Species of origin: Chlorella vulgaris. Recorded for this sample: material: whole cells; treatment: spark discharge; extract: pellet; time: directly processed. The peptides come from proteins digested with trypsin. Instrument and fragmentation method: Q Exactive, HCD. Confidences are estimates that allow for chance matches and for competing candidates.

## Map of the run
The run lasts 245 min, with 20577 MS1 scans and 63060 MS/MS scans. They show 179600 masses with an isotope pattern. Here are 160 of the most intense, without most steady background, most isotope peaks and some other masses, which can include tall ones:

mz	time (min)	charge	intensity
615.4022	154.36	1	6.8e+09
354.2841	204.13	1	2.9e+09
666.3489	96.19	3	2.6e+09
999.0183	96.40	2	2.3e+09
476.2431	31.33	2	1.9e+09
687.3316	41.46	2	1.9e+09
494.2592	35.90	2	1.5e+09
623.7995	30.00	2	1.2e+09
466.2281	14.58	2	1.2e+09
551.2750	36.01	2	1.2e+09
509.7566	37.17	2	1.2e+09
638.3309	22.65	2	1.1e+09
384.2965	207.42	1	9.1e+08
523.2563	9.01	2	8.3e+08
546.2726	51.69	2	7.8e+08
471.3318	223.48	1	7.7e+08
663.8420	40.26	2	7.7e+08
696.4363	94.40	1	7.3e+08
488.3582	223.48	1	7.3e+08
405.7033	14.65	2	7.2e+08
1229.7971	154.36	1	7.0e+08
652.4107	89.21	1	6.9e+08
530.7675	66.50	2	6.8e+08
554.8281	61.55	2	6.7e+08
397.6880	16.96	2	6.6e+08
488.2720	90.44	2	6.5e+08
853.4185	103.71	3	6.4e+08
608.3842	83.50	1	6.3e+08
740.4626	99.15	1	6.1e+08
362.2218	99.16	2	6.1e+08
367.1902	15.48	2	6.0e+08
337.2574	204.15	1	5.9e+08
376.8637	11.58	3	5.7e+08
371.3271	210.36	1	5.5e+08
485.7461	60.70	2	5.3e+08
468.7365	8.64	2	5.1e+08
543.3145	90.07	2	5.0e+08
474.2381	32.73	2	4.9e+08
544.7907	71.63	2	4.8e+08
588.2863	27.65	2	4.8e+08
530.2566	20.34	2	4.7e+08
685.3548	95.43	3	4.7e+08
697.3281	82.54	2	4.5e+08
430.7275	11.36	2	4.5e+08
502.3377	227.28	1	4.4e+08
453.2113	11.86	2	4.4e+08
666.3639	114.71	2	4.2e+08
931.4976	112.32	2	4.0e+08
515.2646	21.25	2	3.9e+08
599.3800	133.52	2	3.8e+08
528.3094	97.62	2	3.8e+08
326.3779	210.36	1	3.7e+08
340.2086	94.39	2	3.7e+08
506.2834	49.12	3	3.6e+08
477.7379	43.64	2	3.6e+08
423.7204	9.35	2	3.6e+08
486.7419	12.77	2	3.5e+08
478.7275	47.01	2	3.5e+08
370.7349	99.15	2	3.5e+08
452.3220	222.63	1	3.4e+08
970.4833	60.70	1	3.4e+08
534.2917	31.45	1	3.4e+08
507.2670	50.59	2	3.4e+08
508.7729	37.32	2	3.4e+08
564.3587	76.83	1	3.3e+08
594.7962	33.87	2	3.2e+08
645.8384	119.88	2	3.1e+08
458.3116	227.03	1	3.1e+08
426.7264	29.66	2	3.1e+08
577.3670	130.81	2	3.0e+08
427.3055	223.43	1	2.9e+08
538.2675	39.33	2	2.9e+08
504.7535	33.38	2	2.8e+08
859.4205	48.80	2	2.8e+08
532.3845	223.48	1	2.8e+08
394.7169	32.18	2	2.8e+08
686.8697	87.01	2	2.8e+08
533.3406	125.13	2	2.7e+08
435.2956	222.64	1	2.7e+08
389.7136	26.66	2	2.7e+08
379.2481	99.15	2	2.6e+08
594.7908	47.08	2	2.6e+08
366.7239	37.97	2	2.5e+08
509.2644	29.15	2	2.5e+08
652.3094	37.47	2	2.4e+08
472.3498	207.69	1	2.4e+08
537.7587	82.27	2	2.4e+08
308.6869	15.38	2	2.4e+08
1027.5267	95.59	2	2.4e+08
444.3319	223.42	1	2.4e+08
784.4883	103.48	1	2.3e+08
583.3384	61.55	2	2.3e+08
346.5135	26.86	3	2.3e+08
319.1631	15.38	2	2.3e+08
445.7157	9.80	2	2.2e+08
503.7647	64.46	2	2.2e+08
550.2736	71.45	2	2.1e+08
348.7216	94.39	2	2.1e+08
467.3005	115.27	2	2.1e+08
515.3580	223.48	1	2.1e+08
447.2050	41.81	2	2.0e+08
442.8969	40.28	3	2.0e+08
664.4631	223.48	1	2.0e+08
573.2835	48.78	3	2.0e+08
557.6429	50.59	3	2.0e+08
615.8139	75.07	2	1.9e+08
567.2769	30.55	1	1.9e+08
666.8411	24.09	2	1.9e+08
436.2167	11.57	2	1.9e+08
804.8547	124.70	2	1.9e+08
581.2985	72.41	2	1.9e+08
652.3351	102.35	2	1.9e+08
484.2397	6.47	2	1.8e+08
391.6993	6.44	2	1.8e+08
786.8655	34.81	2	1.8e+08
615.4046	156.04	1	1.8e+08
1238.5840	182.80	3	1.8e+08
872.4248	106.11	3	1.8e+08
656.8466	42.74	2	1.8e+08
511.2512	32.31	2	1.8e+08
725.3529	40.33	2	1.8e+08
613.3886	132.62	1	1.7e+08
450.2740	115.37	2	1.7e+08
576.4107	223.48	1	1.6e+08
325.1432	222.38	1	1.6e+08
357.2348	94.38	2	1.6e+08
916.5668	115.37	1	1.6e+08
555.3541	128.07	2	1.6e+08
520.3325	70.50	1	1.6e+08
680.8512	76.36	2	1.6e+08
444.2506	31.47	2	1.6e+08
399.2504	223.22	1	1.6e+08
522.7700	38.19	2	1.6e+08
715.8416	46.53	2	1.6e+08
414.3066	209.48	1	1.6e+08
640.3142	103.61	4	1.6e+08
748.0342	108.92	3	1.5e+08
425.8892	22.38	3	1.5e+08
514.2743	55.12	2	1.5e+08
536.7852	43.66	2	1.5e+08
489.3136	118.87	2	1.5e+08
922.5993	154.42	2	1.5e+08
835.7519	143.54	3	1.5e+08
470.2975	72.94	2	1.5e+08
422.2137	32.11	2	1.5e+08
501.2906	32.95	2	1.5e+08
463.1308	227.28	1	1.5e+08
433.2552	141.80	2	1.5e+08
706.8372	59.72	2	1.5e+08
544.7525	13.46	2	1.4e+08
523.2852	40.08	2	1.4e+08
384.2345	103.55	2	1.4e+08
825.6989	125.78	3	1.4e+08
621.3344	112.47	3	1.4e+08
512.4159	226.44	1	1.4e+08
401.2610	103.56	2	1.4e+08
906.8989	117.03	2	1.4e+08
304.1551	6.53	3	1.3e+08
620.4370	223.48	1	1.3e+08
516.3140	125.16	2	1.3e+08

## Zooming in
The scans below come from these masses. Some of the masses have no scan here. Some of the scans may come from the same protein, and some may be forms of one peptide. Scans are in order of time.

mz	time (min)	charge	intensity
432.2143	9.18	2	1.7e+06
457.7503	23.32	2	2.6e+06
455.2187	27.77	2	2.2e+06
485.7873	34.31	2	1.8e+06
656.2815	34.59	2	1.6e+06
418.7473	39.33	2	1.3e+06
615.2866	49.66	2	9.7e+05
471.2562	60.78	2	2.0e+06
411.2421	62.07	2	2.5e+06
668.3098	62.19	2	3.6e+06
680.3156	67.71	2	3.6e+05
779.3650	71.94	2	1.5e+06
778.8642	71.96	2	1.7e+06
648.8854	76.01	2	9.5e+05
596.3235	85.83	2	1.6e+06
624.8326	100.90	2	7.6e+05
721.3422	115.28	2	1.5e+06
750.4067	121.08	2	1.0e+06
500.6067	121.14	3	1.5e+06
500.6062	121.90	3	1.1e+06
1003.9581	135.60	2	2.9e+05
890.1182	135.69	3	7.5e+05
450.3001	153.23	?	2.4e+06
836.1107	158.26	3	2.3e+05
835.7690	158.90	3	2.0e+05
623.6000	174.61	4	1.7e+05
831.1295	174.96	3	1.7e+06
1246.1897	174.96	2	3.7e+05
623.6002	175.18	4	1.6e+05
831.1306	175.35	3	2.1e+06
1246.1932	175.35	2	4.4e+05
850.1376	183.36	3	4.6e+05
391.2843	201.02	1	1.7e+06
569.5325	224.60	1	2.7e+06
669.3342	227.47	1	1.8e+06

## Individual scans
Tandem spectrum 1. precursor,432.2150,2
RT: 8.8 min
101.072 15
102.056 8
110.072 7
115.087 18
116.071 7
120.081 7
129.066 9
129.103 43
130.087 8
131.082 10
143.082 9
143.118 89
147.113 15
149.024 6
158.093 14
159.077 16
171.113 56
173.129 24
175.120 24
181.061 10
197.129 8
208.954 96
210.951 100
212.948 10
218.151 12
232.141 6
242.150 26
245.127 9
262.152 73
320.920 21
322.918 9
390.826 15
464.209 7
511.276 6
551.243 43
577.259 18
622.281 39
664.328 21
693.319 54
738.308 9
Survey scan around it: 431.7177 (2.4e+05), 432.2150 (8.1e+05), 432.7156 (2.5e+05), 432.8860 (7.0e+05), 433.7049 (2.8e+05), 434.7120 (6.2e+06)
Proposed peptides: {"GLAASSDSR": "99%"}
Protein: Plastid lipid-associated protein/fibrillin conserved domain-containing protein (D9Q98_002013, A0A9D4TVE6)
Identified fragments: [(175.120, "y1+"), (262.152, "y2+"), (464.209, "y4+"), (551.243, "y5+"), (622.281, "y6+"), (693.319, "y7+"), (171.113, "b2+"), (242.150, "b3+"), (158.093, "y1-NH3+"), (245.127, "y2-NH3+"), (143.118, "a2+"), (115.087, "internal-AA-CO"), (131.082, "internal-AS-CO"), (143.082, "internal-AA"), (159.077, "internal-AS")]

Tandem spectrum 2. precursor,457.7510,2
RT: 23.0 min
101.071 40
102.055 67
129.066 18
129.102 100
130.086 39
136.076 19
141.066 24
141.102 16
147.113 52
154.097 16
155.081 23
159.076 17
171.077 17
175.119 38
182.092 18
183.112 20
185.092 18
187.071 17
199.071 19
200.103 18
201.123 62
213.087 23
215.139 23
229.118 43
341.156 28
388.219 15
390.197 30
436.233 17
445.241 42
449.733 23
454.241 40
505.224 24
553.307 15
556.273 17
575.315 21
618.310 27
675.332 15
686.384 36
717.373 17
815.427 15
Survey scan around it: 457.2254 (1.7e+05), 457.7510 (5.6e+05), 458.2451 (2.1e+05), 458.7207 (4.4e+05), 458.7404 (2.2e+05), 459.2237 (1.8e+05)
Proposed peptides: {"VELQGPGSK": "99%"}
Protein: Plastid lipid-associated protein/fibrillin conserved domain-containing protein (D9Q98_002013, A0A9D4TVE6)
Identified fragments: [(147.113, "y1+"), (388.219, "y4+"), (445.241, "y5+"), (686.384, "y7+"), (815.427, "y8+"), (229.118, "b2+"), (129.102, "y1-H2O+"), (130.086, "y1-NH3+"), (556.273, "y6-NH3+"), (201.123, "a2+"), (101.071, "Imm-Q"), (102.055, "Imm-E")]

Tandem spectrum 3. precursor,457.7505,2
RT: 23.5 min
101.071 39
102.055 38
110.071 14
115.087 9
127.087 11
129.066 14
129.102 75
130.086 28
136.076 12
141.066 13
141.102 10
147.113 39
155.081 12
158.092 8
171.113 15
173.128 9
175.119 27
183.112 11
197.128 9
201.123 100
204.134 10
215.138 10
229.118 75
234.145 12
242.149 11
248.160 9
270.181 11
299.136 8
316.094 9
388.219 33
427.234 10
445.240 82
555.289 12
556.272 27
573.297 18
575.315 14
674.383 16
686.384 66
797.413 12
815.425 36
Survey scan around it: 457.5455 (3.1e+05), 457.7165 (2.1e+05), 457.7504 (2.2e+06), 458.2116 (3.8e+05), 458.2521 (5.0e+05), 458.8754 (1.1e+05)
Same precursor as scan 2. Shared peaks include scan 2's b2+, y1+, y4+, y5+, y7+ and y8+.
Proposed peptides: {"VELQGPGSK": "99%"}
Protein: Plastid lipid-associated protein/fibrillin conserved domain-containing protein (D9Q98_002013, A0A9D4TVE6)
Identified fragments: [(147.113, "y1+"), (234.145, "y2+"), (388.219, "y4+"), (445.240, "y5+"), (573.297, "y6+"), (686.384, "y7+"), (815.425, "y8+"), (229.118, "b2+"), (129.102, "y1-H2O+"), (130.086, "y1-NH3+"), (427.234, "y5-H2O+"), (555.289, "y6-H2O+"), (556.272, "y6-NH3+"), (797.413, "y8-H2O+"), (201.123, "a2+"), (127.087, "internal-GP-CO"), (155.081, "internal-GP"), (242.149, "internal-LQ"), (299.136, "internal-GPGS"), (101.071, "Imm-Q"), (102.055, "Imm-E")]

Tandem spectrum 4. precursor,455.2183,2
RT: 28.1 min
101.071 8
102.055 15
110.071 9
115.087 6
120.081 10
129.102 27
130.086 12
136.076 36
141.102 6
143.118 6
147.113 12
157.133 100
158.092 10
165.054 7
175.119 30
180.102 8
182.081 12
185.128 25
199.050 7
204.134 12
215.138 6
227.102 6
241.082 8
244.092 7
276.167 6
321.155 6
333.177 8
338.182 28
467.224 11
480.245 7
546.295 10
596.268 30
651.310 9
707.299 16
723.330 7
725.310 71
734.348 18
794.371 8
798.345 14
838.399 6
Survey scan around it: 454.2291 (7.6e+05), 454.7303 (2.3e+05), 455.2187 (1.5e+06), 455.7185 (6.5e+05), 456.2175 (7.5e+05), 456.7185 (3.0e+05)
Proposed peptides: {"ALEEEYR": "99%"}
Protein: H(+)-transporting two-sector ATPase (D9Q98_010010, A0A9D4TG08)
Identified fragments: [(175.119, "y1+"), (338.182, "y2+"), (467.224, "y3+"), (596.268, "y4+"), (725.310, "y5+"), (838.399, "y6+"), (185.128, "b2+"), (158.092, "y1-NH3+"), (321.155, "y2-NH3+"), (707.299, "y5-H2O+"), (157.133, "a2+"), (102.055, "Imm-E"), (136.076, "Imm-Y")]

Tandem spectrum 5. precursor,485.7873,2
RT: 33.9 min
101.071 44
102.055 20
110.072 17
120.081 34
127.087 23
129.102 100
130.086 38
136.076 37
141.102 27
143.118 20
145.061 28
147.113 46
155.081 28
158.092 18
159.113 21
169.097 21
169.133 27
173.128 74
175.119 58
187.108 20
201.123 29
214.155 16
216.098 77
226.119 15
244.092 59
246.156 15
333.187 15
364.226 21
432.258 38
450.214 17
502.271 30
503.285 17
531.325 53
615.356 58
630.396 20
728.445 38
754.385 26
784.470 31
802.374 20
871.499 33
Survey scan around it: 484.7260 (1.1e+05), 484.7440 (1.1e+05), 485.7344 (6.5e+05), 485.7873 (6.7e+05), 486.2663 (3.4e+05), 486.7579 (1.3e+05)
Proposed peptides: {"VSGPVVVASR": "99%"}
Protein: H(+)-transporting two-sector ATPase (D9Q98_010010, A0A9D4TG08)
Identified fragments: [(175.119, "y1+"), (333.187, "y3+"), (432.258, "y4+"), (531.325, "y5+"), (630.396, "y6+"), (364.226, "y7++"), (784.470, "y8+"), (871.499, "y9+"), (187.108, "b2+"), (158.092, "y1-NH3+"), (169.097, "b2-H2O+"), (226.119, "b3-H2O+"), (159.113, "a2+")]

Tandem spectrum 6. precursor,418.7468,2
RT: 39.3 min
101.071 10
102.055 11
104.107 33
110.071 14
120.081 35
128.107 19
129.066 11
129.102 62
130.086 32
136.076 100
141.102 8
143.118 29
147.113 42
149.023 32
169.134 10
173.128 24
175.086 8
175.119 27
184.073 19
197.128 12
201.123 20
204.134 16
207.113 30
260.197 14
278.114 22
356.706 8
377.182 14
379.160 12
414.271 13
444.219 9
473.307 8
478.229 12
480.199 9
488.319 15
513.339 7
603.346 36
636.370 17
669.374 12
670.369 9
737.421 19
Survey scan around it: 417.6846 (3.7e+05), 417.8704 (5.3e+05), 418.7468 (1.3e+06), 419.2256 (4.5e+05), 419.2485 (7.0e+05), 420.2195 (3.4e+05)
Proposed peptides: {"VTYNVIK": "99%"}
Protein: H(+)-transporting two-sector ATPase (D9Q98_010010, A0A9D4TG08)
Identified fragments: [(147.113, "y1+"), (260.197, "y2+"), (473.307, "y4+"), (636.370, "y5+"), (737.421, "y6+"), (201.123, "b2+"), (478.229, "b4+"), (129.102, "y1-H2O+"), (130.086, "y1-NH3+"), (173.128, "a2+"), (377.182, "internal-YNV"), (379.160, "internal-TYN"), (136.076, "Imm-Y")]

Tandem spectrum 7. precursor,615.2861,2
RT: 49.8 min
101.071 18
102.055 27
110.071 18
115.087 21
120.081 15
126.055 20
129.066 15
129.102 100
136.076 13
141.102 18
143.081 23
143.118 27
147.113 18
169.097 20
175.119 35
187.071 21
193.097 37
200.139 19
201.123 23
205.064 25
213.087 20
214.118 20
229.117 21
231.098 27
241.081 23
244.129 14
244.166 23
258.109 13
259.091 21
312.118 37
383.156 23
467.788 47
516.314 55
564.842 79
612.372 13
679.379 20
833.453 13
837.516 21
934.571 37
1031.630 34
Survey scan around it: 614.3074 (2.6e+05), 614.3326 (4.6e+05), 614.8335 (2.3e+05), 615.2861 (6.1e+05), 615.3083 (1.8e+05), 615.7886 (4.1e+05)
Proposed peptides: {"M[+15.9949]GGAAM[+15.9949]YELVR": "90%"}
Protein: H(+)-transporting two-sector ATPase (D9Q98_010010, A0A9D4TG08)
Identified fragments: [(175.119, "y1+"), (516.314, "y4+"), (679.379, "y5+"), (205.064, "b2+"), (833.453, "y7-CH4SO+"), (102.055, "Imm-E"), (136.076, "Imm-Y")]

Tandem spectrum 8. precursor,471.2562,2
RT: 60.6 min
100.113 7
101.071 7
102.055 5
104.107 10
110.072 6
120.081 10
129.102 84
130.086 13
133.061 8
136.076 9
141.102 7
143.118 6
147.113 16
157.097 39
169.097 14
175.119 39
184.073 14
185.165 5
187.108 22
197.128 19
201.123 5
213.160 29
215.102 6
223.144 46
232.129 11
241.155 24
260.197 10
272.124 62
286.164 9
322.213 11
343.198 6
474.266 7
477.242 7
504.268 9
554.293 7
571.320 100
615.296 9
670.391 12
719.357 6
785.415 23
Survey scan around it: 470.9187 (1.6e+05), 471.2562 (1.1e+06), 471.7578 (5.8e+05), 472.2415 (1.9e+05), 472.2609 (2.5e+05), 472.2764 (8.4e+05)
Proposed peptides: {"GVDVPALDR": "99%"}
Protein: H(+)-transporting two-sector ATPase (D9Q98_010010, A0A9D4TG08)
Identified fragments: [(175.119, "y1+"), (474.266, "y4+"), (571.320, "y5+"), (286.164, "y5++"), (670.391, "y6+"), (785.415, "y7+"), (157.097, "b2+"), (272.124, "b3+"), (554.293, "y5-NH3+"), (129.102, "a2+"), (141.102, "internal-PA-CO"), (169.097, "internal-PA"), (187.108, "internal-VD-CO"), (197.128, "internal-VP"), (215.102, "internal-VD")]

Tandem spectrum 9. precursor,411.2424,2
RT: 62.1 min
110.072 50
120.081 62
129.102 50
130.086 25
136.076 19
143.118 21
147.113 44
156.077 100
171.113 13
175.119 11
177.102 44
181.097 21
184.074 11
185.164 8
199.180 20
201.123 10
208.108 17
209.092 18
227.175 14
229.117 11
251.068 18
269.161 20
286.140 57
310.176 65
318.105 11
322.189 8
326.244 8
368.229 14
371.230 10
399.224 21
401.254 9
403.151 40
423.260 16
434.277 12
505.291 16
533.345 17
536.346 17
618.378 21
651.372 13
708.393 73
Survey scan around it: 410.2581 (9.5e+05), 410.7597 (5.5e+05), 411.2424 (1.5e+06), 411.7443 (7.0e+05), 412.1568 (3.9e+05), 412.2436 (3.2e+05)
Proposed peptides: {"LGDLLYK": "99%"}
Protein: H(+)-transporting two-sector ATPase (D9Q98_010010, A0A9D4TG08)
Identified fragments: [(147.113, "y1+"), (310.176, "y2+"), (423.260, "y3+"), (536.346, "y4+"), (651.372, "y5+"), (708.393, "y6+"), (171.113, "b2+"), (286.140, "b3+"), (399.224, "b4+"), (129.102, "y1-H2O+"), (130.086, "y1-NH3+"), (143.118, "a2+"), (371.230, "a4+"), (136.076, "Imm-Y")]

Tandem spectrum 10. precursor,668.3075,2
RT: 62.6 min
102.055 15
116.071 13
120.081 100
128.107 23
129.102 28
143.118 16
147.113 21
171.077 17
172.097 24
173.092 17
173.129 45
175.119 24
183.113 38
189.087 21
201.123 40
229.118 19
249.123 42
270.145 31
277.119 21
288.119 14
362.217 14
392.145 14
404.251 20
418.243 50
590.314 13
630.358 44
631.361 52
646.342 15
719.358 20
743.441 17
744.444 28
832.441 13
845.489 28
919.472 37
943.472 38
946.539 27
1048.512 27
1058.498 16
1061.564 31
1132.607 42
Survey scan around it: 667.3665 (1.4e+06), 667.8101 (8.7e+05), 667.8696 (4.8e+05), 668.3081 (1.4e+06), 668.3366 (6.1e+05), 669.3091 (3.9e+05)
Proposed peptides: {"FEDPAEGEEALK at M+1": "65%", "something unlisted": "35%"}
Protein: H(+)-transporting two-sector ATPase (D9Q98_010010, A0A9D4TG08), if the peptide is right
Identified fragments: [(147.113, "y1+"), (646.342, "y6+"), (943.472, "y9+"), (1058.498, "y10+"), (277.119, "b2+"), (392.145, "b3+"), (129.102, "y1-H2O+"), (249.123, "a2+"), (102.055, "Imm-E"), (120.081, "Imm-F")]

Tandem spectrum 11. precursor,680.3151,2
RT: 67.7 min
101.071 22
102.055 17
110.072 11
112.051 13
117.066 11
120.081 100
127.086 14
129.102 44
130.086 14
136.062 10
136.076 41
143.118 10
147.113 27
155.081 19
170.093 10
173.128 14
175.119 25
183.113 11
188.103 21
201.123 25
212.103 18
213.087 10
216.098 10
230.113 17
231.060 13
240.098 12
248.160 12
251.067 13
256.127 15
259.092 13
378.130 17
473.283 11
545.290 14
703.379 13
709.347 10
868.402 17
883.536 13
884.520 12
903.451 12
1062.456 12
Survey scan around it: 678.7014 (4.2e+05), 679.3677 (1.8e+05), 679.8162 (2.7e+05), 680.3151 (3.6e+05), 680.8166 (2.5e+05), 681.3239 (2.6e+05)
Proposed peptides: {"DDFLQQNSYTK at M+1": "85%", "something unlisted": "15%"}
Protein: H(+)-transporting two-sector ATPase (D9Q98_010010, A0A9D4TG08)
Identified fragments: [(147.113, "y1+"), (248.160, "y2+"), (231.060, "b2+"), (378.130, "b3+"), (129.102, "y1-H2O+"), (130.086, "y1-NH3+"), (101.071, "Imm-Q"), (120.081, "Imm-F"), (136.076, "Imm-Y")]

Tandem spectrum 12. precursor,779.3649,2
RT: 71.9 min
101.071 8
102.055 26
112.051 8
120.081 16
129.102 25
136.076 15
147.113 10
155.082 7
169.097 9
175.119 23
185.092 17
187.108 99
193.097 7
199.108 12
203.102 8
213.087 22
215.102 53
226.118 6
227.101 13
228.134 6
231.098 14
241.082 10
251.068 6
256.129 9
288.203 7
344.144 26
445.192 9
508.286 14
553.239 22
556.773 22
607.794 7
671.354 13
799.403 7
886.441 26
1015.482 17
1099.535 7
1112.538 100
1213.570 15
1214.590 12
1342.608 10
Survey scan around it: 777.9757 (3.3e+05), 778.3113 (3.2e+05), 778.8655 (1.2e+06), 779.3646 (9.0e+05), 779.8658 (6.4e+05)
Proposed peptides: {"DVETPESQYGYIR at M+1": "99%"}
Protein: H(+)-transporting two-sector ATPase (D9Q98_010010, A0A9D4TG08)
Identified fragments: [(175.119, "y1+"), (288.203, "y2+"), (508.286, "y4+"), (671.354, "y5+"), (799.403, "y6+"), (886.441, "y7+"), (1015.482, "y8+"), (1112.538, "y9+"), (556.773, "y9++"), (215.102, "b2+"), (344.144, "b3+"), (445.192, "b4+"), (187.108, "a2+"), (199.108, "internal-TP"), (203.102, "internal-ET-CO"), (213.087, "internal-ET-H2O"), (227.101, "internal-PE"), (231.098, "internal-ET"), (101.071, "Imm-Q"), (102.055, "Imm-E"), (136.076, "Imm-Y")]

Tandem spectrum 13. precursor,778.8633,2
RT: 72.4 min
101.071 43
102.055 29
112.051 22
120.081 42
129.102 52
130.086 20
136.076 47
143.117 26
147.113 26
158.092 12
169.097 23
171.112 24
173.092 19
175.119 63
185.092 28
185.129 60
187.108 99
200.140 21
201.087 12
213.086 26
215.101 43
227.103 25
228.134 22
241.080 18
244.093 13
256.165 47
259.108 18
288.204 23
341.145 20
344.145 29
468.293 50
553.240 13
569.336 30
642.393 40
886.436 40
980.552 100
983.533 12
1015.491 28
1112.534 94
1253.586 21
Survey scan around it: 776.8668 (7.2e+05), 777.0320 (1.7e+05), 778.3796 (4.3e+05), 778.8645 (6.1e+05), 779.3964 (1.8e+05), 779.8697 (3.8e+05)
Proposed peptides: {"DVETPESQYGYIR": "99%"}
Protein: H(+)-transporting two-sector ATPase (D9Q98_010010, A0A9D4TG08)
Identified fragments: [(175.119, "y1+"), (288.204, "y2+"), (886.436, "y7+"), (1015.491, "y8+"), (1112.534, "y9+"), (215.101, "b2+"), (344.145, "b3+"), (158.092, "y1-NH3+"), (187.108, "a2+"), (101.071, "Imm-Q"), (102.055, "Imm-E"), (136.076, "Imm-Y")]

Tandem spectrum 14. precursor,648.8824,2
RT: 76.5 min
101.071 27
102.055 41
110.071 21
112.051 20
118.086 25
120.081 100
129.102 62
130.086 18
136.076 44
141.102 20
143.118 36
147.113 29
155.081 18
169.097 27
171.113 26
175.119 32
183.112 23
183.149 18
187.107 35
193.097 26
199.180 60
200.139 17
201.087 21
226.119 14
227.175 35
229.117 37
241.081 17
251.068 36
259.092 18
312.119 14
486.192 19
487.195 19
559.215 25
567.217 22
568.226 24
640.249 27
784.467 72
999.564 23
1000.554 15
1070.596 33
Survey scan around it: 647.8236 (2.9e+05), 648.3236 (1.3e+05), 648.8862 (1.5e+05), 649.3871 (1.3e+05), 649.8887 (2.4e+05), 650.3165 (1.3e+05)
Proposed peptides: {"LLANTPLLTGQR": "65%", "something unlisted": "35%"}
Protein: H(+)-transporting two-sector ATPase (D9Q98_010010, A0A9D4TG08), if the peptide is right
Identified fragments: [(175.119, "y1+"), (784.467, "y7+"), (999.564, "y9+"), (1070.596, "y10+"), (227.175, "b2+"), (199.180, "a2+"), (101.071, "Imm-Q")]

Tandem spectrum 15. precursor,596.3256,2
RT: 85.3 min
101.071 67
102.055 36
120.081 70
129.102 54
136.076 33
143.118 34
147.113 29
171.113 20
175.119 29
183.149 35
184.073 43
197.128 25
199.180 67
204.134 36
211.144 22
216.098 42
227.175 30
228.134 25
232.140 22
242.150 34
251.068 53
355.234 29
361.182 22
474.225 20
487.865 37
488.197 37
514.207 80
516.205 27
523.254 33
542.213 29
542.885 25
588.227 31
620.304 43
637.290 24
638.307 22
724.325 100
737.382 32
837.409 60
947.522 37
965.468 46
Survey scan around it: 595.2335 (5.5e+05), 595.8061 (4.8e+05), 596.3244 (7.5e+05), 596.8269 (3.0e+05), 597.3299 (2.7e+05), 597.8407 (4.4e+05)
Proposed peptides: {"LLQISFEEGR": "90%"}
Protein: Plastid lipid-associated protein/fibrillin conserved domain-containing protein (D9Q98_002013, A0A9D4TVE6)
Identified fragments: [(175.119, "y1+"), (232.140, "y2+"), (361.182, "y3+"), (637.290, "y5+"), (724.325, "y6+"), (837.409, "y7+"), (965.468, "y8+"), (227.175, "b2+"), (355.234, "b3+"), (199.180, "a2+"), (101.071, "Imm-Q"), (102.055, "Imm-E"), (120.081, "Imm-F")]

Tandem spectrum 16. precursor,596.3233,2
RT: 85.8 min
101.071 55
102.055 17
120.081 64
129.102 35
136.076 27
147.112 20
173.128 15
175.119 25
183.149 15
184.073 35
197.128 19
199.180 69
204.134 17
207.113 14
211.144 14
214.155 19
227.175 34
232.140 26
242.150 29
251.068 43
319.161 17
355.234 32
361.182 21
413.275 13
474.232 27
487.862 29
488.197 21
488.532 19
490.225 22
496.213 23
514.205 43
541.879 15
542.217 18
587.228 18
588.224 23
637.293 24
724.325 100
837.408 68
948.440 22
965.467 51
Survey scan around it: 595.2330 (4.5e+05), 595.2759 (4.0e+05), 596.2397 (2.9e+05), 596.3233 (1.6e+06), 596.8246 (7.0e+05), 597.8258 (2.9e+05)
The same precursor as scan 15. The peaks in common include that scan's b3+, y1+, y2+, y3+, y5+, y6+, y7+ and y8+.
Proposed peptides: {"LLQISFEEGR": "99%"}
Protein: Plastid lipid-associated protein/fibrillin conserved domain-containing protein (D9Q98_002013, A0A9D4TVE6)
Identified fragments: [(175.119, "y1+"), (232.140, "y2+"), (361.182, "y3+"), (490.225, "y4+"), (637.293, "y5+"), (724.325, "y6+"), (837.408, "y7+"), (965.467, "y8+"), (227.175, "b2+"), (355.234, "b3+"), (948.440, "y8-NH3+"), (474.232, "y8-H2O++"), (199.180, "a2+"), (214.155, "internal-LQ-CO"), (242.150, "internal-LQ"), (101.071, "Imm-Q"), (102.055, "Imm-E"), (120.081, "Imm-F")]

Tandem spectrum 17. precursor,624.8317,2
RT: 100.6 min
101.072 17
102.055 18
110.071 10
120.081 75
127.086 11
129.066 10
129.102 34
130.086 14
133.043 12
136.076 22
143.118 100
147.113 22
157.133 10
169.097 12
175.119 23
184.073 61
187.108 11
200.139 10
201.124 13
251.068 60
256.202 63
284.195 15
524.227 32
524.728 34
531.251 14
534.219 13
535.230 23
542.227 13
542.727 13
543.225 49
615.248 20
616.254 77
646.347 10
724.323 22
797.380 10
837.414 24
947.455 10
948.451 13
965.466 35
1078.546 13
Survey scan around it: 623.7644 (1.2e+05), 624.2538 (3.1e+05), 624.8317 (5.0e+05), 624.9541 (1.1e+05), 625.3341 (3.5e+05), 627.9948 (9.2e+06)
Against scan 15, the neutral mass is about 57.01 Da heavier. The peaks in common include scan 15's y1+, y6+, y7+ and y8+. Moved by the same mass: that scan's b2+ to 284.195.
Proposed peptides: {"[+57.0215]-LLQISFEEGR": "65%", "something unlisted": "35%"}
Protein: Plastid lipid-associated protein/fibrillin conserved domain-containing protein (D9Q98_002013, A0A9D4TVE6), if the peptide is right
Identified fragments: [(175.119, "y1+"), (724.323, "y6+"), (837.414, "y7+"), (965.466, "y8+"), (1078.546, "y9+"), (284.195, "b2+"), (947.455, "y8-H2O+"), (948.451, "y8-NH3+"), (143.118, "a1+"), (256.202, "a2+"), (101.072, "Imm-Q"), (102.055, "Imm-E"), (120.081, "Imm-F")]

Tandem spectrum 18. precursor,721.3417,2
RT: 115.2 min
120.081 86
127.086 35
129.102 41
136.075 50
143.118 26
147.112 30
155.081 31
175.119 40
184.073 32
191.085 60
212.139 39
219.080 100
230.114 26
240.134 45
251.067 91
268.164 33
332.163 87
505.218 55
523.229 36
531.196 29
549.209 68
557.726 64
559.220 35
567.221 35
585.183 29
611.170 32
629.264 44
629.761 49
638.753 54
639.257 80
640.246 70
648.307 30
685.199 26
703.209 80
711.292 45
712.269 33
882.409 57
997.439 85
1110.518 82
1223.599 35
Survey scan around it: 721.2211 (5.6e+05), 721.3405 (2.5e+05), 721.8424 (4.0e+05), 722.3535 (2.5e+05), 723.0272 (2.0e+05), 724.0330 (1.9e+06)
Proposed peptides: {"M[+15.9949]ALLDSFWGTER": "99%"}
Protein: Plastid lipid-associated protein/fibrillin conserved domain-containing protein (D9Q98_002013, A0A9D4TVE6)
Identified fragments: [(175.119, "y1+"), (648.307, "y5+"), (882.409, "y7+"), (997.439, "y8+"), (1110.518, "y9+"), (1223.599, "y10+"), (219.080, "b2+"), (332.163, "b3+"), (155.081, "b2-CH4SO+"), (268.164, "b3-CH4SO+"), (191.085, "a2+"), (120.081, "Imm-F")]

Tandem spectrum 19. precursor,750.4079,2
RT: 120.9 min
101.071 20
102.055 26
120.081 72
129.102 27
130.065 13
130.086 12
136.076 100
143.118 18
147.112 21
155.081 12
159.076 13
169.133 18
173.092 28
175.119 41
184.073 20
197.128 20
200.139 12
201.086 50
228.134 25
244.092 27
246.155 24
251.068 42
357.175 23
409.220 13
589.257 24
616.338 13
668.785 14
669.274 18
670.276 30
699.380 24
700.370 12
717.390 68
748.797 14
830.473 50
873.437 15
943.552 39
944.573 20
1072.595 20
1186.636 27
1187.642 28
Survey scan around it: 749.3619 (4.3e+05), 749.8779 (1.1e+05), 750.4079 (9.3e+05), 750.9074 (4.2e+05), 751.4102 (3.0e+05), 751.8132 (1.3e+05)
Proposed peptides: {"AEINELITQLEAR": "99%"}
Protein: Plastid lipid-associated protein/fibrillin conserved domain-containing protein (D9Q98_002013, A0A9D4TVE6)
Identified fragments: [(175.119, "y1+"), (246.155, "y2+"), (616.338, "y5+"), (717.390, "y6+"), (830.473, "y7+"), (943.552, "y8+"), (1072.595, "y9+"), (1186.636, "y10+"), (201.086, "b2+"), (699.380, "y6-H2O+"), (173.092, "a2+"), (357.175, "internal-EIN"), (101.071, "Imm-Q"), (102.055, "Imm-E"), (1187.642, "y10+ isotope")]

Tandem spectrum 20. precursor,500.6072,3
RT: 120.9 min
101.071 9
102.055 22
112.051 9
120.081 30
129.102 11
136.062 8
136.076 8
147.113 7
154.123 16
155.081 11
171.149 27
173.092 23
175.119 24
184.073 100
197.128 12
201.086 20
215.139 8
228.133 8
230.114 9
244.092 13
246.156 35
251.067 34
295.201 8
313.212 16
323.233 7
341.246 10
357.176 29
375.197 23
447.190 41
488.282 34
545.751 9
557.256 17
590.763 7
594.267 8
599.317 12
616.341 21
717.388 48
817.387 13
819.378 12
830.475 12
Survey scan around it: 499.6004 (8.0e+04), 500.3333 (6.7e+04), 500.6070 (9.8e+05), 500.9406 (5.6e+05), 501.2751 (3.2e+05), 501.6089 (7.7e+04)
Same neutral mass as scan 19, in a different charge state and at about the same time. The peaks in common include scan 19's b2+, y1+, y2+, y5+, y6+ and y7+.
Proposed peptides: {"AEINELITQLEAR": "99%"}
Protein: Plastid lipid-associated protein/fibrillin conserved domain-containing protein (D9Q98_002013, A0A9D4TVE6)
Identified fragments: [(175.119, "y1+"), (246.156, "y2+"), (375.197, "y3+"), (488.282, "y4+"), (616.341, "y5+"), (717.388, "y6+"), (830.475, "y7+"), (201.086, "b2+"), (557.256, "b5+"), (599.317, "y5-NH3+"), (173.092, "a2+"), (357.176, "internal-EIN"), (101.071, "Imm-Q"), (102.055, "Imm-E")]

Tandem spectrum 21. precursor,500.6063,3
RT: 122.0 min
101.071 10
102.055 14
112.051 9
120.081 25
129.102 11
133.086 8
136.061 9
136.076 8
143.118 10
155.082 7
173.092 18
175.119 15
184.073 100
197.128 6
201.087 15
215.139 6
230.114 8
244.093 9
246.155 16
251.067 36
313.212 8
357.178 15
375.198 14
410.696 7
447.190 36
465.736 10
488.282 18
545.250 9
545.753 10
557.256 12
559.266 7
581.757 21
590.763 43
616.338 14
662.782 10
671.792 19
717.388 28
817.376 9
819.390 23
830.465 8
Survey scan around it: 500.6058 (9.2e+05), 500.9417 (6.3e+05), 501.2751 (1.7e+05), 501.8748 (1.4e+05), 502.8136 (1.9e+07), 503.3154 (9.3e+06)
Same precursor as scan 20. Shared peaks include that scan's b5+, y1+, y2+, y3+, y4+, y5+, y6+ and y7+.
Proposed peptides: {"AEINELITQLEAR": "99%"}
Protein: Plastid lipid-associated protein/fibrillin conserved domain-containing protein (D9Q98_002013, A0A9D4TVE6)
Identified fragments: [(175.119, "y1+"), (246.155, "y2+"), (375.198, "y3+"), (488.282, "y4+"), (616.338, "y5+"), (717.388, "y6+"), (830.465, "y7+"), (201.087, "b2+"), (557.256, "b5+"), (173.092, "a2+"), (357.178, "internal-EIN"), (101.071, "Imm-Q"), (102.055, "Imm-E")]

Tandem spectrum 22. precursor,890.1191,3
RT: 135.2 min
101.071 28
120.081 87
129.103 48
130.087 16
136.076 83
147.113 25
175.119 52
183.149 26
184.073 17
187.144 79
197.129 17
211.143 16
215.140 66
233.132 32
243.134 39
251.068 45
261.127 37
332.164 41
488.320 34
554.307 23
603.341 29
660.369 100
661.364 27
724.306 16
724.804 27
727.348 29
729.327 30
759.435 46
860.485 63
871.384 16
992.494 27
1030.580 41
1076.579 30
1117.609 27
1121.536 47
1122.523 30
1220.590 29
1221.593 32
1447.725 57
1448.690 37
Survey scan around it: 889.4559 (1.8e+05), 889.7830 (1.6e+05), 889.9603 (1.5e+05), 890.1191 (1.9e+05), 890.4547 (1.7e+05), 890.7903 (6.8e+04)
Proposed peptides: {"LEADTATIQVYEDTSGLTVGDIVTR at M+1": "90%"}
Protein: H(+)-transporting two-sector ATPase (D9Q98_010010, A0A9D4TG08)
Identified fragments: [(175.119, "y1+"), (488.320, "y4+"), (603.341, "y5+"), (660.369, "y6+"), (759.435, "y7+"), (860.485, "y8+"), (1030.580, "y10+"), (243.134, "b2+"), (215.140, "a2+"), (101.071, "Imm-Q"), (136.076, "Imm-Y")]

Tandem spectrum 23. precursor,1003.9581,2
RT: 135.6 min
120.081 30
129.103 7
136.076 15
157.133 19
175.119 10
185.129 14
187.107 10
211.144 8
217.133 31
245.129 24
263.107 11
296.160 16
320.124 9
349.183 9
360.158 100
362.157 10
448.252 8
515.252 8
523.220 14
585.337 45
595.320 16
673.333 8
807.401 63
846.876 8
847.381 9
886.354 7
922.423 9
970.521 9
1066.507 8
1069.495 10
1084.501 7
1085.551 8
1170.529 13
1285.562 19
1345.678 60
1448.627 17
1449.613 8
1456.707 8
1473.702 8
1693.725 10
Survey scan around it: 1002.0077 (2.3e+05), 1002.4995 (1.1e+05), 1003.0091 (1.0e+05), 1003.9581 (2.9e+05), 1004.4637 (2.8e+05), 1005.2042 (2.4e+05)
Proposed peptides: {"ALEPFYDTFDPDFVSSR at M+1": "90%"}
Protein: H(+)-transporting two-sector ATPase (D9Q98_010010, A0A9D4TG08)
Identified fragments: [(175.119, "y1+"), (349.183, "y3+"), (448.252, "y4+"), (595.320, "y5+"), (807.401, "y7+"), (922.423, "y8+"), (1069.495, "y9+"), (1170.529, "y10+"), (1285.562, "y11+"), (1448.627, "y12+"), (846.876, "y14++"), (185.129, "b2+"), (1084.501, "b9+"), (245.129, "y2-NH3+"), (296.160, "b3-H2O+"), (157.133, "a2+"), (187.107, "internal-VS"), (360.158, "internal-FDP"), (523.220, "internal-PFYD"), (120.081, "Imm-F"), (136.076, "Imm-Y"), (847.381, "y14++ isotope")]

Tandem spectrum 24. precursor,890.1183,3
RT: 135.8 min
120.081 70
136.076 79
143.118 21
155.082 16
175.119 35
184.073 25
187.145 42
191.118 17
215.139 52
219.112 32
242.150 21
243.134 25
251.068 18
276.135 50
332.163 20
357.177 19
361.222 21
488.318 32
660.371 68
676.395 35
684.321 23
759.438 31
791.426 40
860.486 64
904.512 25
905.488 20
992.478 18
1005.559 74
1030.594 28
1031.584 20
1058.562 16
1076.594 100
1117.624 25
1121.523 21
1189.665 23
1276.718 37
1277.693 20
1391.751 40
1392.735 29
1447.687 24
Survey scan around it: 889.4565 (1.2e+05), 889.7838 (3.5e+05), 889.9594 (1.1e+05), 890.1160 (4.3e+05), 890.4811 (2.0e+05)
Proposed peptides: {"LEADTATIQVYEDTSGLTVGDIVTR at M+1": "90%"}
Protein: H(+)-transporting two-sector ATPase (D9Q98_010010, A0A9D4TG08)
Identified fragments: [(175.119, "y1+"), (488.318, "y4+"), (660.371, "y6+"), (759.438, "y7+"), (860.486, "y8+"), (1030.594, "y10+"), (1117.624, "y11+"), (243.134, "b2+"), (684.321, "b7-H2O+"), (215.139, "a2+"), (136.076, "Imm-Y")]

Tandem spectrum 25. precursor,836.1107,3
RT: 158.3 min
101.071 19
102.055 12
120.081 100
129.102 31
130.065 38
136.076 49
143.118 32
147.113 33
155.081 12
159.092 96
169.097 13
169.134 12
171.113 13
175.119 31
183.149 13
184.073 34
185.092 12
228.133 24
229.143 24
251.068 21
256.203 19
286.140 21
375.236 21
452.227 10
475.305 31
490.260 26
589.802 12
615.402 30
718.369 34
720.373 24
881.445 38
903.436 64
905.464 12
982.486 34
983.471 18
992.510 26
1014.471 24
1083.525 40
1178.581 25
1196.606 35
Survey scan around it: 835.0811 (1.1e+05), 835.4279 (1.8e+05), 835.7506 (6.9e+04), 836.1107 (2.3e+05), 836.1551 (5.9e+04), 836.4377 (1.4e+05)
Proposed peptides: {"IPVNNVQASSWLLTTYLDDSLR at M+1": "90%"}
Protein: Plastid lipid-associated protein/fibrillin conserved domain-containing protein (D9Q98_002013, A0A9D4TVE6)
Identified fragments: [(175.119, "y1+"), (375.236, "y3+"), (490.260, "y4+"), (718.369, "y6+"), (881.445, "y7+"), (982.486, "y8+"), (1083.525, "y9+"), (1196.606, "b11+"), (589.802, "y10-H2O++"), (992.510, "b10-H2O+"), (1178.581, "b11-H2O+"), (183.149, "a2+"), (228.133, "internal-VQ"), (101.071, "Imm-Q"), (136.076, "Imm-Y"), (159.092, "Imm-W")]

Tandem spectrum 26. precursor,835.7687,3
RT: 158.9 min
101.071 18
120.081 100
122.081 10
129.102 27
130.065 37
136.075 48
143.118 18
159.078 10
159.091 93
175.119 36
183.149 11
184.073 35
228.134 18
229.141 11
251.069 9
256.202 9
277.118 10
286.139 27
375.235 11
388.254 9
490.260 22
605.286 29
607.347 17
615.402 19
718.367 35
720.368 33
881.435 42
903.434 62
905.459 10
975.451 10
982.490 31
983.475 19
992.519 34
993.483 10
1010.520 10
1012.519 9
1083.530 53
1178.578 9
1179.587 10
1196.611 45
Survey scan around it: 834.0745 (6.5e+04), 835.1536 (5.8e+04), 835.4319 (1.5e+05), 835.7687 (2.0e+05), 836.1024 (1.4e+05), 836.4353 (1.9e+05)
Proposed peptides: {"IPVNNVQASSWLLTTYLDDSLR": "90%"}
Protein: Plastid lipid-associated protein/fibrillin conserved domain-containing protein (D9Q98_002013, A0A9D4TVE6)
Identified fragments: [(175.119, "y1+"), (375.235, "y3+"), (490.260, "y4+"), (605.286, "y5+"), (718.367, "y6+"), (881.435, "y7+"), (982.490, "y8+"), (1083.530, "y9+"), (1010.520, "b10+"), (1196.611, "b11+"), (992.519, "b10-H2O+"), (993.483, "b10-NH3+"), (1178.578, "b11-H2O+"), (1179.587, "b11-NH3+"), (183.149, "a2+"), (228.134, "internal-VQ"), (101.071, "Imm-Q"), (136.075, "Imm-Y"), (159.091, "Imm-W")]

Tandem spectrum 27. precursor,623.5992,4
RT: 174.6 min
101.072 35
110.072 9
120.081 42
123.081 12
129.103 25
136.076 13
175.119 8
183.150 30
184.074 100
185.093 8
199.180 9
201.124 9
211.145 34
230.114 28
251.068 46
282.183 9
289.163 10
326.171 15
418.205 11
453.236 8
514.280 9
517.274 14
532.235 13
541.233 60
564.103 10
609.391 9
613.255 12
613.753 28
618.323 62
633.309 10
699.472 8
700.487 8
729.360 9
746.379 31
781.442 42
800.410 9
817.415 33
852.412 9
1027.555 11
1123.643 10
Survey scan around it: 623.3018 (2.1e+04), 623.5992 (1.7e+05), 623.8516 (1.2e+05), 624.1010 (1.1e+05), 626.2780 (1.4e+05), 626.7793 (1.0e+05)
Proposed peptides: {"LPLVSVGDITQIIDPLAQTVENR": "99%"}
Protein: Plastid lipid-associated protein/fibrillin conserved domain-containing protein (D9Q98_002013, A0A9D4TVE6)
Identified fragments: [(175.119, "y1+"), (289.163, "y2+"), (418.205, "y3+"), (517.274, "y4+"), (618.323, "y5+"), (746.379, "y6+"), (817.415, "y7+"), (1027.555, "y9+"), (514.280, "y9++"), (211.145, "b2+"), (609.391, "b6+"), (781.442, "b8+"), (1123.643, "b11+"), (729.360, "y6-NH3+"), (183.150, "a2+"), (282.183, "internal-PLA"), (326.171, "internal-IDP"), (101.072, "Imm-Q")]

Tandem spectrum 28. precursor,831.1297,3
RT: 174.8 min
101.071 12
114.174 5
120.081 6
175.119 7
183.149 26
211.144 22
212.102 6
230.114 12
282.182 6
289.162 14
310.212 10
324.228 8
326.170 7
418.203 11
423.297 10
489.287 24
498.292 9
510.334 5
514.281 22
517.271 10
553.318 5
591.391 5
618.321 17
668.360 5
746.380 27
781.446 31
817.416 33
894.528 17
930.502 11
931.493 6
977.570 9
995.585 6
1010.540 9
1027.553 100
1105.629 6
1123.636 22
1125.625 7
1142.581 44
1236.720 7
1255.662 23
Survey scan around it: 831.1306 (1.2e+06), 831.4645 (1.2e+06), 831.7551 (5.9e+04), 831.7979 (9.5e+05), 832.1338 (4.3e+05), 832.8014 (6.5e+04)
The same neutral mass as scan 27, at another charge and at about the same time. Recurring here: that scan's y2+, y3+, y4+, y5+, y6+, y7+, y9+ and y9++.
Proposed peptides: {"LPLVSVGDITQIIDPLAQTVENR": "99%"}
Protein: Plastid lipid-associated protein/fibrillin conserved domain-containing protein (D9Q98_002013, A0A9D4TVE6)
Identified fragments: [(175.119, "y1+"), (289.162, "y2+"), (418.203, "y3+"), (517.271, "y4+"), (618.321, "y5+"), (746.380, "y6+"), (817.416, "y7+"), (930.502, "y8+"), (1027.553, "y9+"), (514.281, "y9++"), (1142.581, "y10+"), (1255.662, "y11+"), (211.144, "b2+"), (324.228, "b3+"), (423.297, "b4+"), (510.334, "b5+"), (781.446, "b8+"), (894.528, "b9+"), (995.585, "b10+"), (1123.636, "b11+"), (1236.720, "b12+"), (591.391, "b6-H2O+"), (977.570, "b10-H2O+"), (1105.629, "b11-H2O+"), (183.149, "a2+"), (212.102, "internal-TQ-H2O"), (230.114, "internal-TQ"), (282.182, "internal-PLA"), (310.212, "internal-PLV"), (326.170, "internal-IDP"), (101.071, "Imm-Q")]

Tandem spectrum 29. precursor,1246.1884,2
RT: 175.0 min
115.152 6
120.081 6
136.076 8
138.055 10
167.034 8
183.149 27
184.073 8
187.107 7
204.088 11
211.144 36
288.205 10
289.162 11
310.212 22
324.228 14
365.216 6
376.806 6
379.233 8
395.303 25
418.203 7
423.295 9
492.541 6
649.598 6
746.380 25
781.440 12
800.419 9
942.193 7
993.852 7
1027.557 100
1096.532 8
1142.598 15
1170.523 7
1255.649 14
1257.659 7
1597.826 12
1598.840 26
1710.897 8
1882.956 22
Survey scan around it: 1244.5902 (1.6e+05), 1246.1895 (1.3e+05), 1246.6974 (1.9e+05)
The same neutral mass as scan 28, in a different charge state and at about the same time. Shared peaks include scan 28's b4+, b8+, y2+, y3+, y6+, y9+, y10+ and y11+.
Proposed peptides: {"LPLVSVGDITQIIDPLAQTVENR": "99%"}
Protein: Plastid lipid-associated protein/fibrillin conserved domain-containing protein (D9Q98_002013, A0A9D4TVE6)
Identified fragments: [(289.162, "y2+"), (418.203, "y3+"), (746.380, "y6+"), (1027.557, "y9+"), (1142.598, "y10+"), (1255.649, "y11+"), (1597.826, "y14+"), (1882.956, "y17+"), (211.144, "b2+"), (324.228, "b3+"), (423.295, "b4+"), (781.440, "b8+"), (183.149, "a2+"), (395.303, "a4+"), (187.107, "internal-VS"), (310.212, "internal-PLV")]

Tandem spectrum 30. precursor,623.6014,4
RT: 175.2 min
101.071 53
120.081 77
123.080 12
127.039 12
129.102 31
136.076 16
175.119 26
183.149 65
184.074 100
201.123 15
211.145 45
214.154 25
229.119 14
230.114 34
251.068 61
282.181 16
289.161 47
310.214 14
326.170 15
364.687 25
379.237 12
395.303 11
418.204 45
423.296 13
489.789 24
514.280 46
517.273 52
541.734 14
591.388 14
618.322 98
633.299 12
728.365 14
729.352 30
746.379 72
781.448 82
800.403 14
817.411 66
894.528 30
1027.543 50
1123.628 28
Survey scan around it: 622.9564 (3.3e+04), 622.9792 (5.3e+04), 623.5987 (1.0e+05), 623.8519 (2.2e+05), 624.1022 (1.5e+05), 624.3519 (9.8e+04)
The same precursor as scan 27. Recurring here: scan 27's y2+, y3+, y4+, y5+, y6+, y7+, y9+ and y9++.
Proposed peptides: {"LPLVSVGDITQIIDPLAQTVENR": "99%"}
Protein: Plastid lipid-associated protein/fibrillin conserved domain-containing protein (D9Q98_002013, A0A9D4TVE6)
Identified fragments: [(175.119, "y1+"), (289.161, "y2+"), (418.204, "y3+"), (517.273, "y4+"), (618.322, "y5+"), (746.379, "y6+"), (817.411, "y7+"), (1027.543, "y9+"), (514.280, "y9++"), (211.145, "b2+"), (423.296, "b4+"), (781.448, "b8+"), (894.528, "b9+"), (1123.628, "b11+"), (728.365, "y6-H2O+"), (729.352, "y6-NH3+"), (364.687, "y6-H2O++"), (591.388, "b6-H2O+"), (183.149, "a2+"), (395.303, "a4+"), (201.123, "internal-TV"), (229.119, "internal-DI"), (230.114, "internal-TQ"), (282.181, "internal-PLA"), (310.214, "internal-PLV"), (326.170, "internal-IDP"), (101.071, "Imm-Q")]

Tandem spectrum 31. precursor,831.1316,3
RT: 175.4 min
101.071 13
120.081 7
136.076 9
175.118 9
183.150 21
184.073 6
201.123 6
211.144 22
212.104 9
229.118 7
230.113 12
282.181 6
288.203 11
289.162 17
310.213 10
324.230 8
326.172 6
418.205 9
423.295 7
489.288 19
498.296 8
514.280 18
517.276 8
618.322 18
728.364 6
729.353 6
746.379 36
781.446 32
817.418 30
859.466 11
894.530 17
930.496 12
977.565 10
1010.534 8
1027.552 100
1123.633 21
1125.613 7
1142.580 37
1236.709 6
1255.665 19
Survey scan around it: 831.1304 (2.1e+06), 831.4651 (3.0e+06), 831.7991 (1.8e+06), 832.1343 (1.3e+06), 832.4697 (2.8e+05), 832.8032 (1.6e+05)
The same neutral mass as scan 30, at another charge and at about the same time. The peaks in common include that scan's y2+, y3+, y4+, y5+, y6+, y7+, y9+ and y9++.
Proposed peptides: {"LPLVSVGDITQIIDPLAQTVENR": "99%"}
Protein: Plastid lipid-associated protein/fibrillin conserved domain-containing protein (D9Q98_002013, A0A9D4TVE6)
Identified fragments: [(175.118, "y1+"), (289.162, "y2+"), (418.205, "y3+"), (517.276, "y4+"), (618.322, "y5+"), (746.379, "y6+"), (817.418, "y7+"), (930.496, "y8+"), (1027.552, "y9+"), (514.280, "y9++"), (1142.580, "y10+"), (1255.665, "y11+"), (211.144, "b2+"), (324.230, "b3+"), (423.295, "b4+"), (781.446, "b8+"), (894.530, "b9+"), (1123.633, "b11+"), (1236.709, "b12+"), (728.364, "y6-H2O+"), (729.353, "y6-NH3+"), (1010.534, "y9-NH3+"), (977.565, "b10-H2O+"), (183.150, "a2+"), (201.123, "internal-TV"), (212.104, "internal-TQ-H2O"), (229.118, "internal-DI"), (230.113, "internal-TQ"), (282.181, "internal-PLA"), (310.213, "internal-PLV"), (326.172, "internal-IDP"), (101.071, "Imm-Q")]

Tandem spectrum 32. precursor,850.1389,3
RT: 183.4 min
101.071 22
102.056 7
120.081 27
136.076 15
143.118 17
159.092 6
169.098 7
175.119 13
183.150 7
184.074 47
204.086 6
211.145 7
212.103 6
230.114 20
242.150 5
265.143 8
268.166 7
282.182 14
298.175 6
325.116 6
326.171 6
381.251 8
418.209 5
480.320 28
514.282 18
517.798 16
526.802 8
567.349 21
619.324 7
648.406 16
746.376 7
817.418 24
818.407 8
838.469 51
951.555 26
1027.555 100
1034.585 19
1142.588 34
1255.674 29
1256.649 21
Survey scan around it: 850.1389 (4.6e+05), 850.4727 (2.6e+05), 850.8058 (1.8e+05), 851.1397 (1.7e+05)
Against scan 30, the neutral mass is about 57.02 Da heavier. The peaks in common include that scan's y1+, y3+, y6+, y7+, y9+ and y9++. Shifted by that mass: scan 30's b2+ to 268.166, b4+ to 480.320, b8+ to 838.469, b9+ to 951.555.
Proposed peptides: {"[+57.0215]-LPLVSVGDITQIIDPLAQTVENR": "70%", "something unlisted": "30%"}
Protein: Plastid lipid-associated protein/fibrillin conserved domain-containing protein (D9Q98_002013, A0A9D4TVE6), if the peptide is right
Identified fragments: [(175.119, "y1+"), (418.209, "y3+"), (746.376, "y6+"), (817.418, "y7+"), (1027.555, "y9+"), (514.282, "y9++"), (1142.588, "y10+"), (1255.674, "y11+"), (268.166, "b2+"), (381.251, "b3+"), (480.320, "b4+"), (567.349, "b5+"), (838.469, "b8+"), (951.555, "b9+"), (619.324, "y11-H2O++"), (648.406, "b6-H2O+"), (1034.585, "b10-H2O+"), (143.118, "a1+"), (183.150, "internal-PL-CO"), (211.145, "internal-PL"), (212.103, "internal-TQ-H2O"), (230.114, "internal-TQ"), (242.150, "internal-QI"), (282.182, "internal-PLA"), (326.171, "internal-IDP"), (101.071, "Imm-Q"), (102.056, "Imm-E")]

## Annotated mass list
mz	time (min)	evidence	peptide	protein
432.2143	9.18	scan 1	GLAASSDSR	Plastid lipid-associated protein/fibrillin conserved domain-containing protein (A0A9D4TVE6)
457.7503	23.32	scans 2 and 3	VELQGPGSK	Plastid lipid-associated protein/fibrillin conserved domain-containing protein (A0A9D4TVE6)
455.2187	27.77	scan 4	ALEEEYR	H(+)-transporting two-sector ATPase (A0A9D4TG08)
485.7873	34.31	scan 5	VSGPVVVASR	H(+)-transporting two-sector ATPase (A0A9D4TG08)
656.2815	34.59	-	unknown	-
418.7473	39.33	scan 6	VTYNVIK	H(+)-transporting two-sector ATPase (A0A9D4TG08)
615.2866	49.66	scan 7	M[+15.9949]GGAAM[+15.9949]YELVR	H(+)-transporting two-sector ATPase (A0A9D4TG08)
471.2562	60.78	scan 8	GVDVPALDR	H(+)-transporting two-sector ATPase (A0A9D4TG08)
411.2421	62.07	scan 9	LGDLLYK	H(+)-transporting two-sector ATPase (A0A9D4TG08)
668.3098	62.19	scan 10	FEDPAEGEEALK at M+1 (uncertain)	H(+)-transporting two-sector ATPase (A0A9D4TG08), if the peptide is right
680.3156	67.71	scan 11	DDFLQQNSYTK at M+1	H(+)-transporting two-sector ATPase (A0A9D4TG08)
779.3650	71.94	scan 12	DVETPESQYGYIR at M+1	H(+)-transporting two-sector ATPase (A0A9D4TG08)
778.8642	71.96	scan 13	DVETPESQYGYIR	H(+)-transporting two-sector ATPase (A0A9D4TG08)
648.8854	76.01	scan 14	LLANTPLLTGQR (uncertain)	H(+)-transporting two-sector ATPase (A0A9D4TG08), if the peptide is right
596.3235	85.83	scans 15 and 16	LLQISFEEGR	Plastid lipid-associated protein/fibrillin conserved domain-containing protein (A0A9D4TVE6)
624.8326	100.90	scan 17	[+57.0215]-LLQISFEEGR (uncertain)	Plastid lipid-associated protein/fibrillin conserved domain-containing protein (A0A9D4TVE6), if the peptide is right
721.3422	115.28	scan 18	M[+15.9949]ALLDSFWGTER	Plastid lipid-associated protein/fibrillin conserved domain-containing protein (A0A9D4TVE6)
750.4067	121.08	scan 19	AEINELITQLEAR	Plastid lipid-associated protein/fibrillin conserved domain-containing protein (A0A9D4TVE6)
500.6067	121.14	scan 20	AEINELITQLEAR	Plastid lipid-associated protein/fibrillin conserved domain-containing protein (A0A9D4TVE6)
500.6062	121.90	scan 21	AEINELITQLEAR	Plastid lipid-associated protein/fibrillin conserved domain-containing protein (A0A9D4TVE6)
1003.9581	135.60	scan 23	ALEPFYDTFDPDFVSSR at M+1	H(+)-transporting two-sector ATPase (A0A9D4TG08)
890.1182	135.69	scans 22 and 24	LEADTATIQVYEDTSGLTVGDIVTR at M+1	H(+)-transporting two-sector ATPase (A0A9D4TG08)
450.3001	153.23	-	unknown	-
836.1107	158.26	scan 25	IPVNNVQASSWLLTTYLDDSLR at M+1	Plastid lipid-associated protein/fibrillin conserved domain-containing protein (A0A9D4TVE6)
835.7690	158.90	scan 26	IPVNNVQASSWLLTTYLDDSLR	Plastid lipid-associated protein/fibrillin conserved domain-containing protein (A0A9D4TVE6)
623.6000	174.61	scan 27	LPLVSVGDITQIIDPLAQTVENR	Plastid lipid-associated protein/fibrillin conserved domain-containing protein (A0A9D4TVE6)
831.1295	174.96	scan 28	LPLVSVGDITQIIDPLAQTVENR	Plastid lipid-associated protein/fibrillin conserved domain-containing protein (A0A9D4TVE6)
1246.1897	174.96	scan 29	LPLVSVGDITQIIDPLAQTVENR	Plastid lipid-associated protein/fibrillin conserved domain-containing protein (A0A9D4TVE6)
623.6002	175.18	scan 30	LPLVSVGDITQIIDPLAQTVENR	Plastid lipid-associated protein/fibrillin conserved domain-containing protein (A0A9D4TVE6)
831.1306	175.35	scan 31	LPLVSVGDITQIIDPLAQTVENR	Plastid lipid-associated protein/fibrillin conserved domain-containing protein (A0A9D4TVE6)
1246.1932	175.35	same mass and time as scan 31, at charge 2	LPLVSVGDITQIIDPLAQTVENR	Plastid lipid-associated protein/fibrillin conserved domain-containing protein (A0A9D4TVE6)
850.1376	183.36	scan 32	[+57.0215]-LPLVSVGDITQIIDPLAQTVENR (uncertain)	Plastid lipid-associated protein/fibrillin conserved domain-containing protein (A0A9D4TVE6), if the peptide is right
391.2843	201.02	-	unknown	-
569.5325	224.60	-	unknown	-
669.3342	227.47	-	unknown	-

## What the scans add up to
- Scans 1, 2, 3, 15, 16, 18, 19, 20, 21, 25, 26, 27, 28, 29, 30 and 31: 7 peptides of Plastid lipid-associated protein/fibrillin conserved domain-containing protein (D9Q98_002013, A0A9D4TVE6). These scans cover residues 67-100, 136-167, 183-192 and 250-271 of its 370 residues. Scans 17 and 32 may belong here too.
- Scans 4, 5, 6, 7, 8, 9, 11, 12, 13, 22, 23 and 24: 10 peptides of H(+)-transporting two-sector ATPase (D9Q98_010010, A0A9D4TG08). These scans cover residues 4-16, 18-38, 51-75, 115-123, 454-470, 511-521, 568-574, 577-583 and 616-622 of its 622 residues. Scans 10 and 14 may belong here too.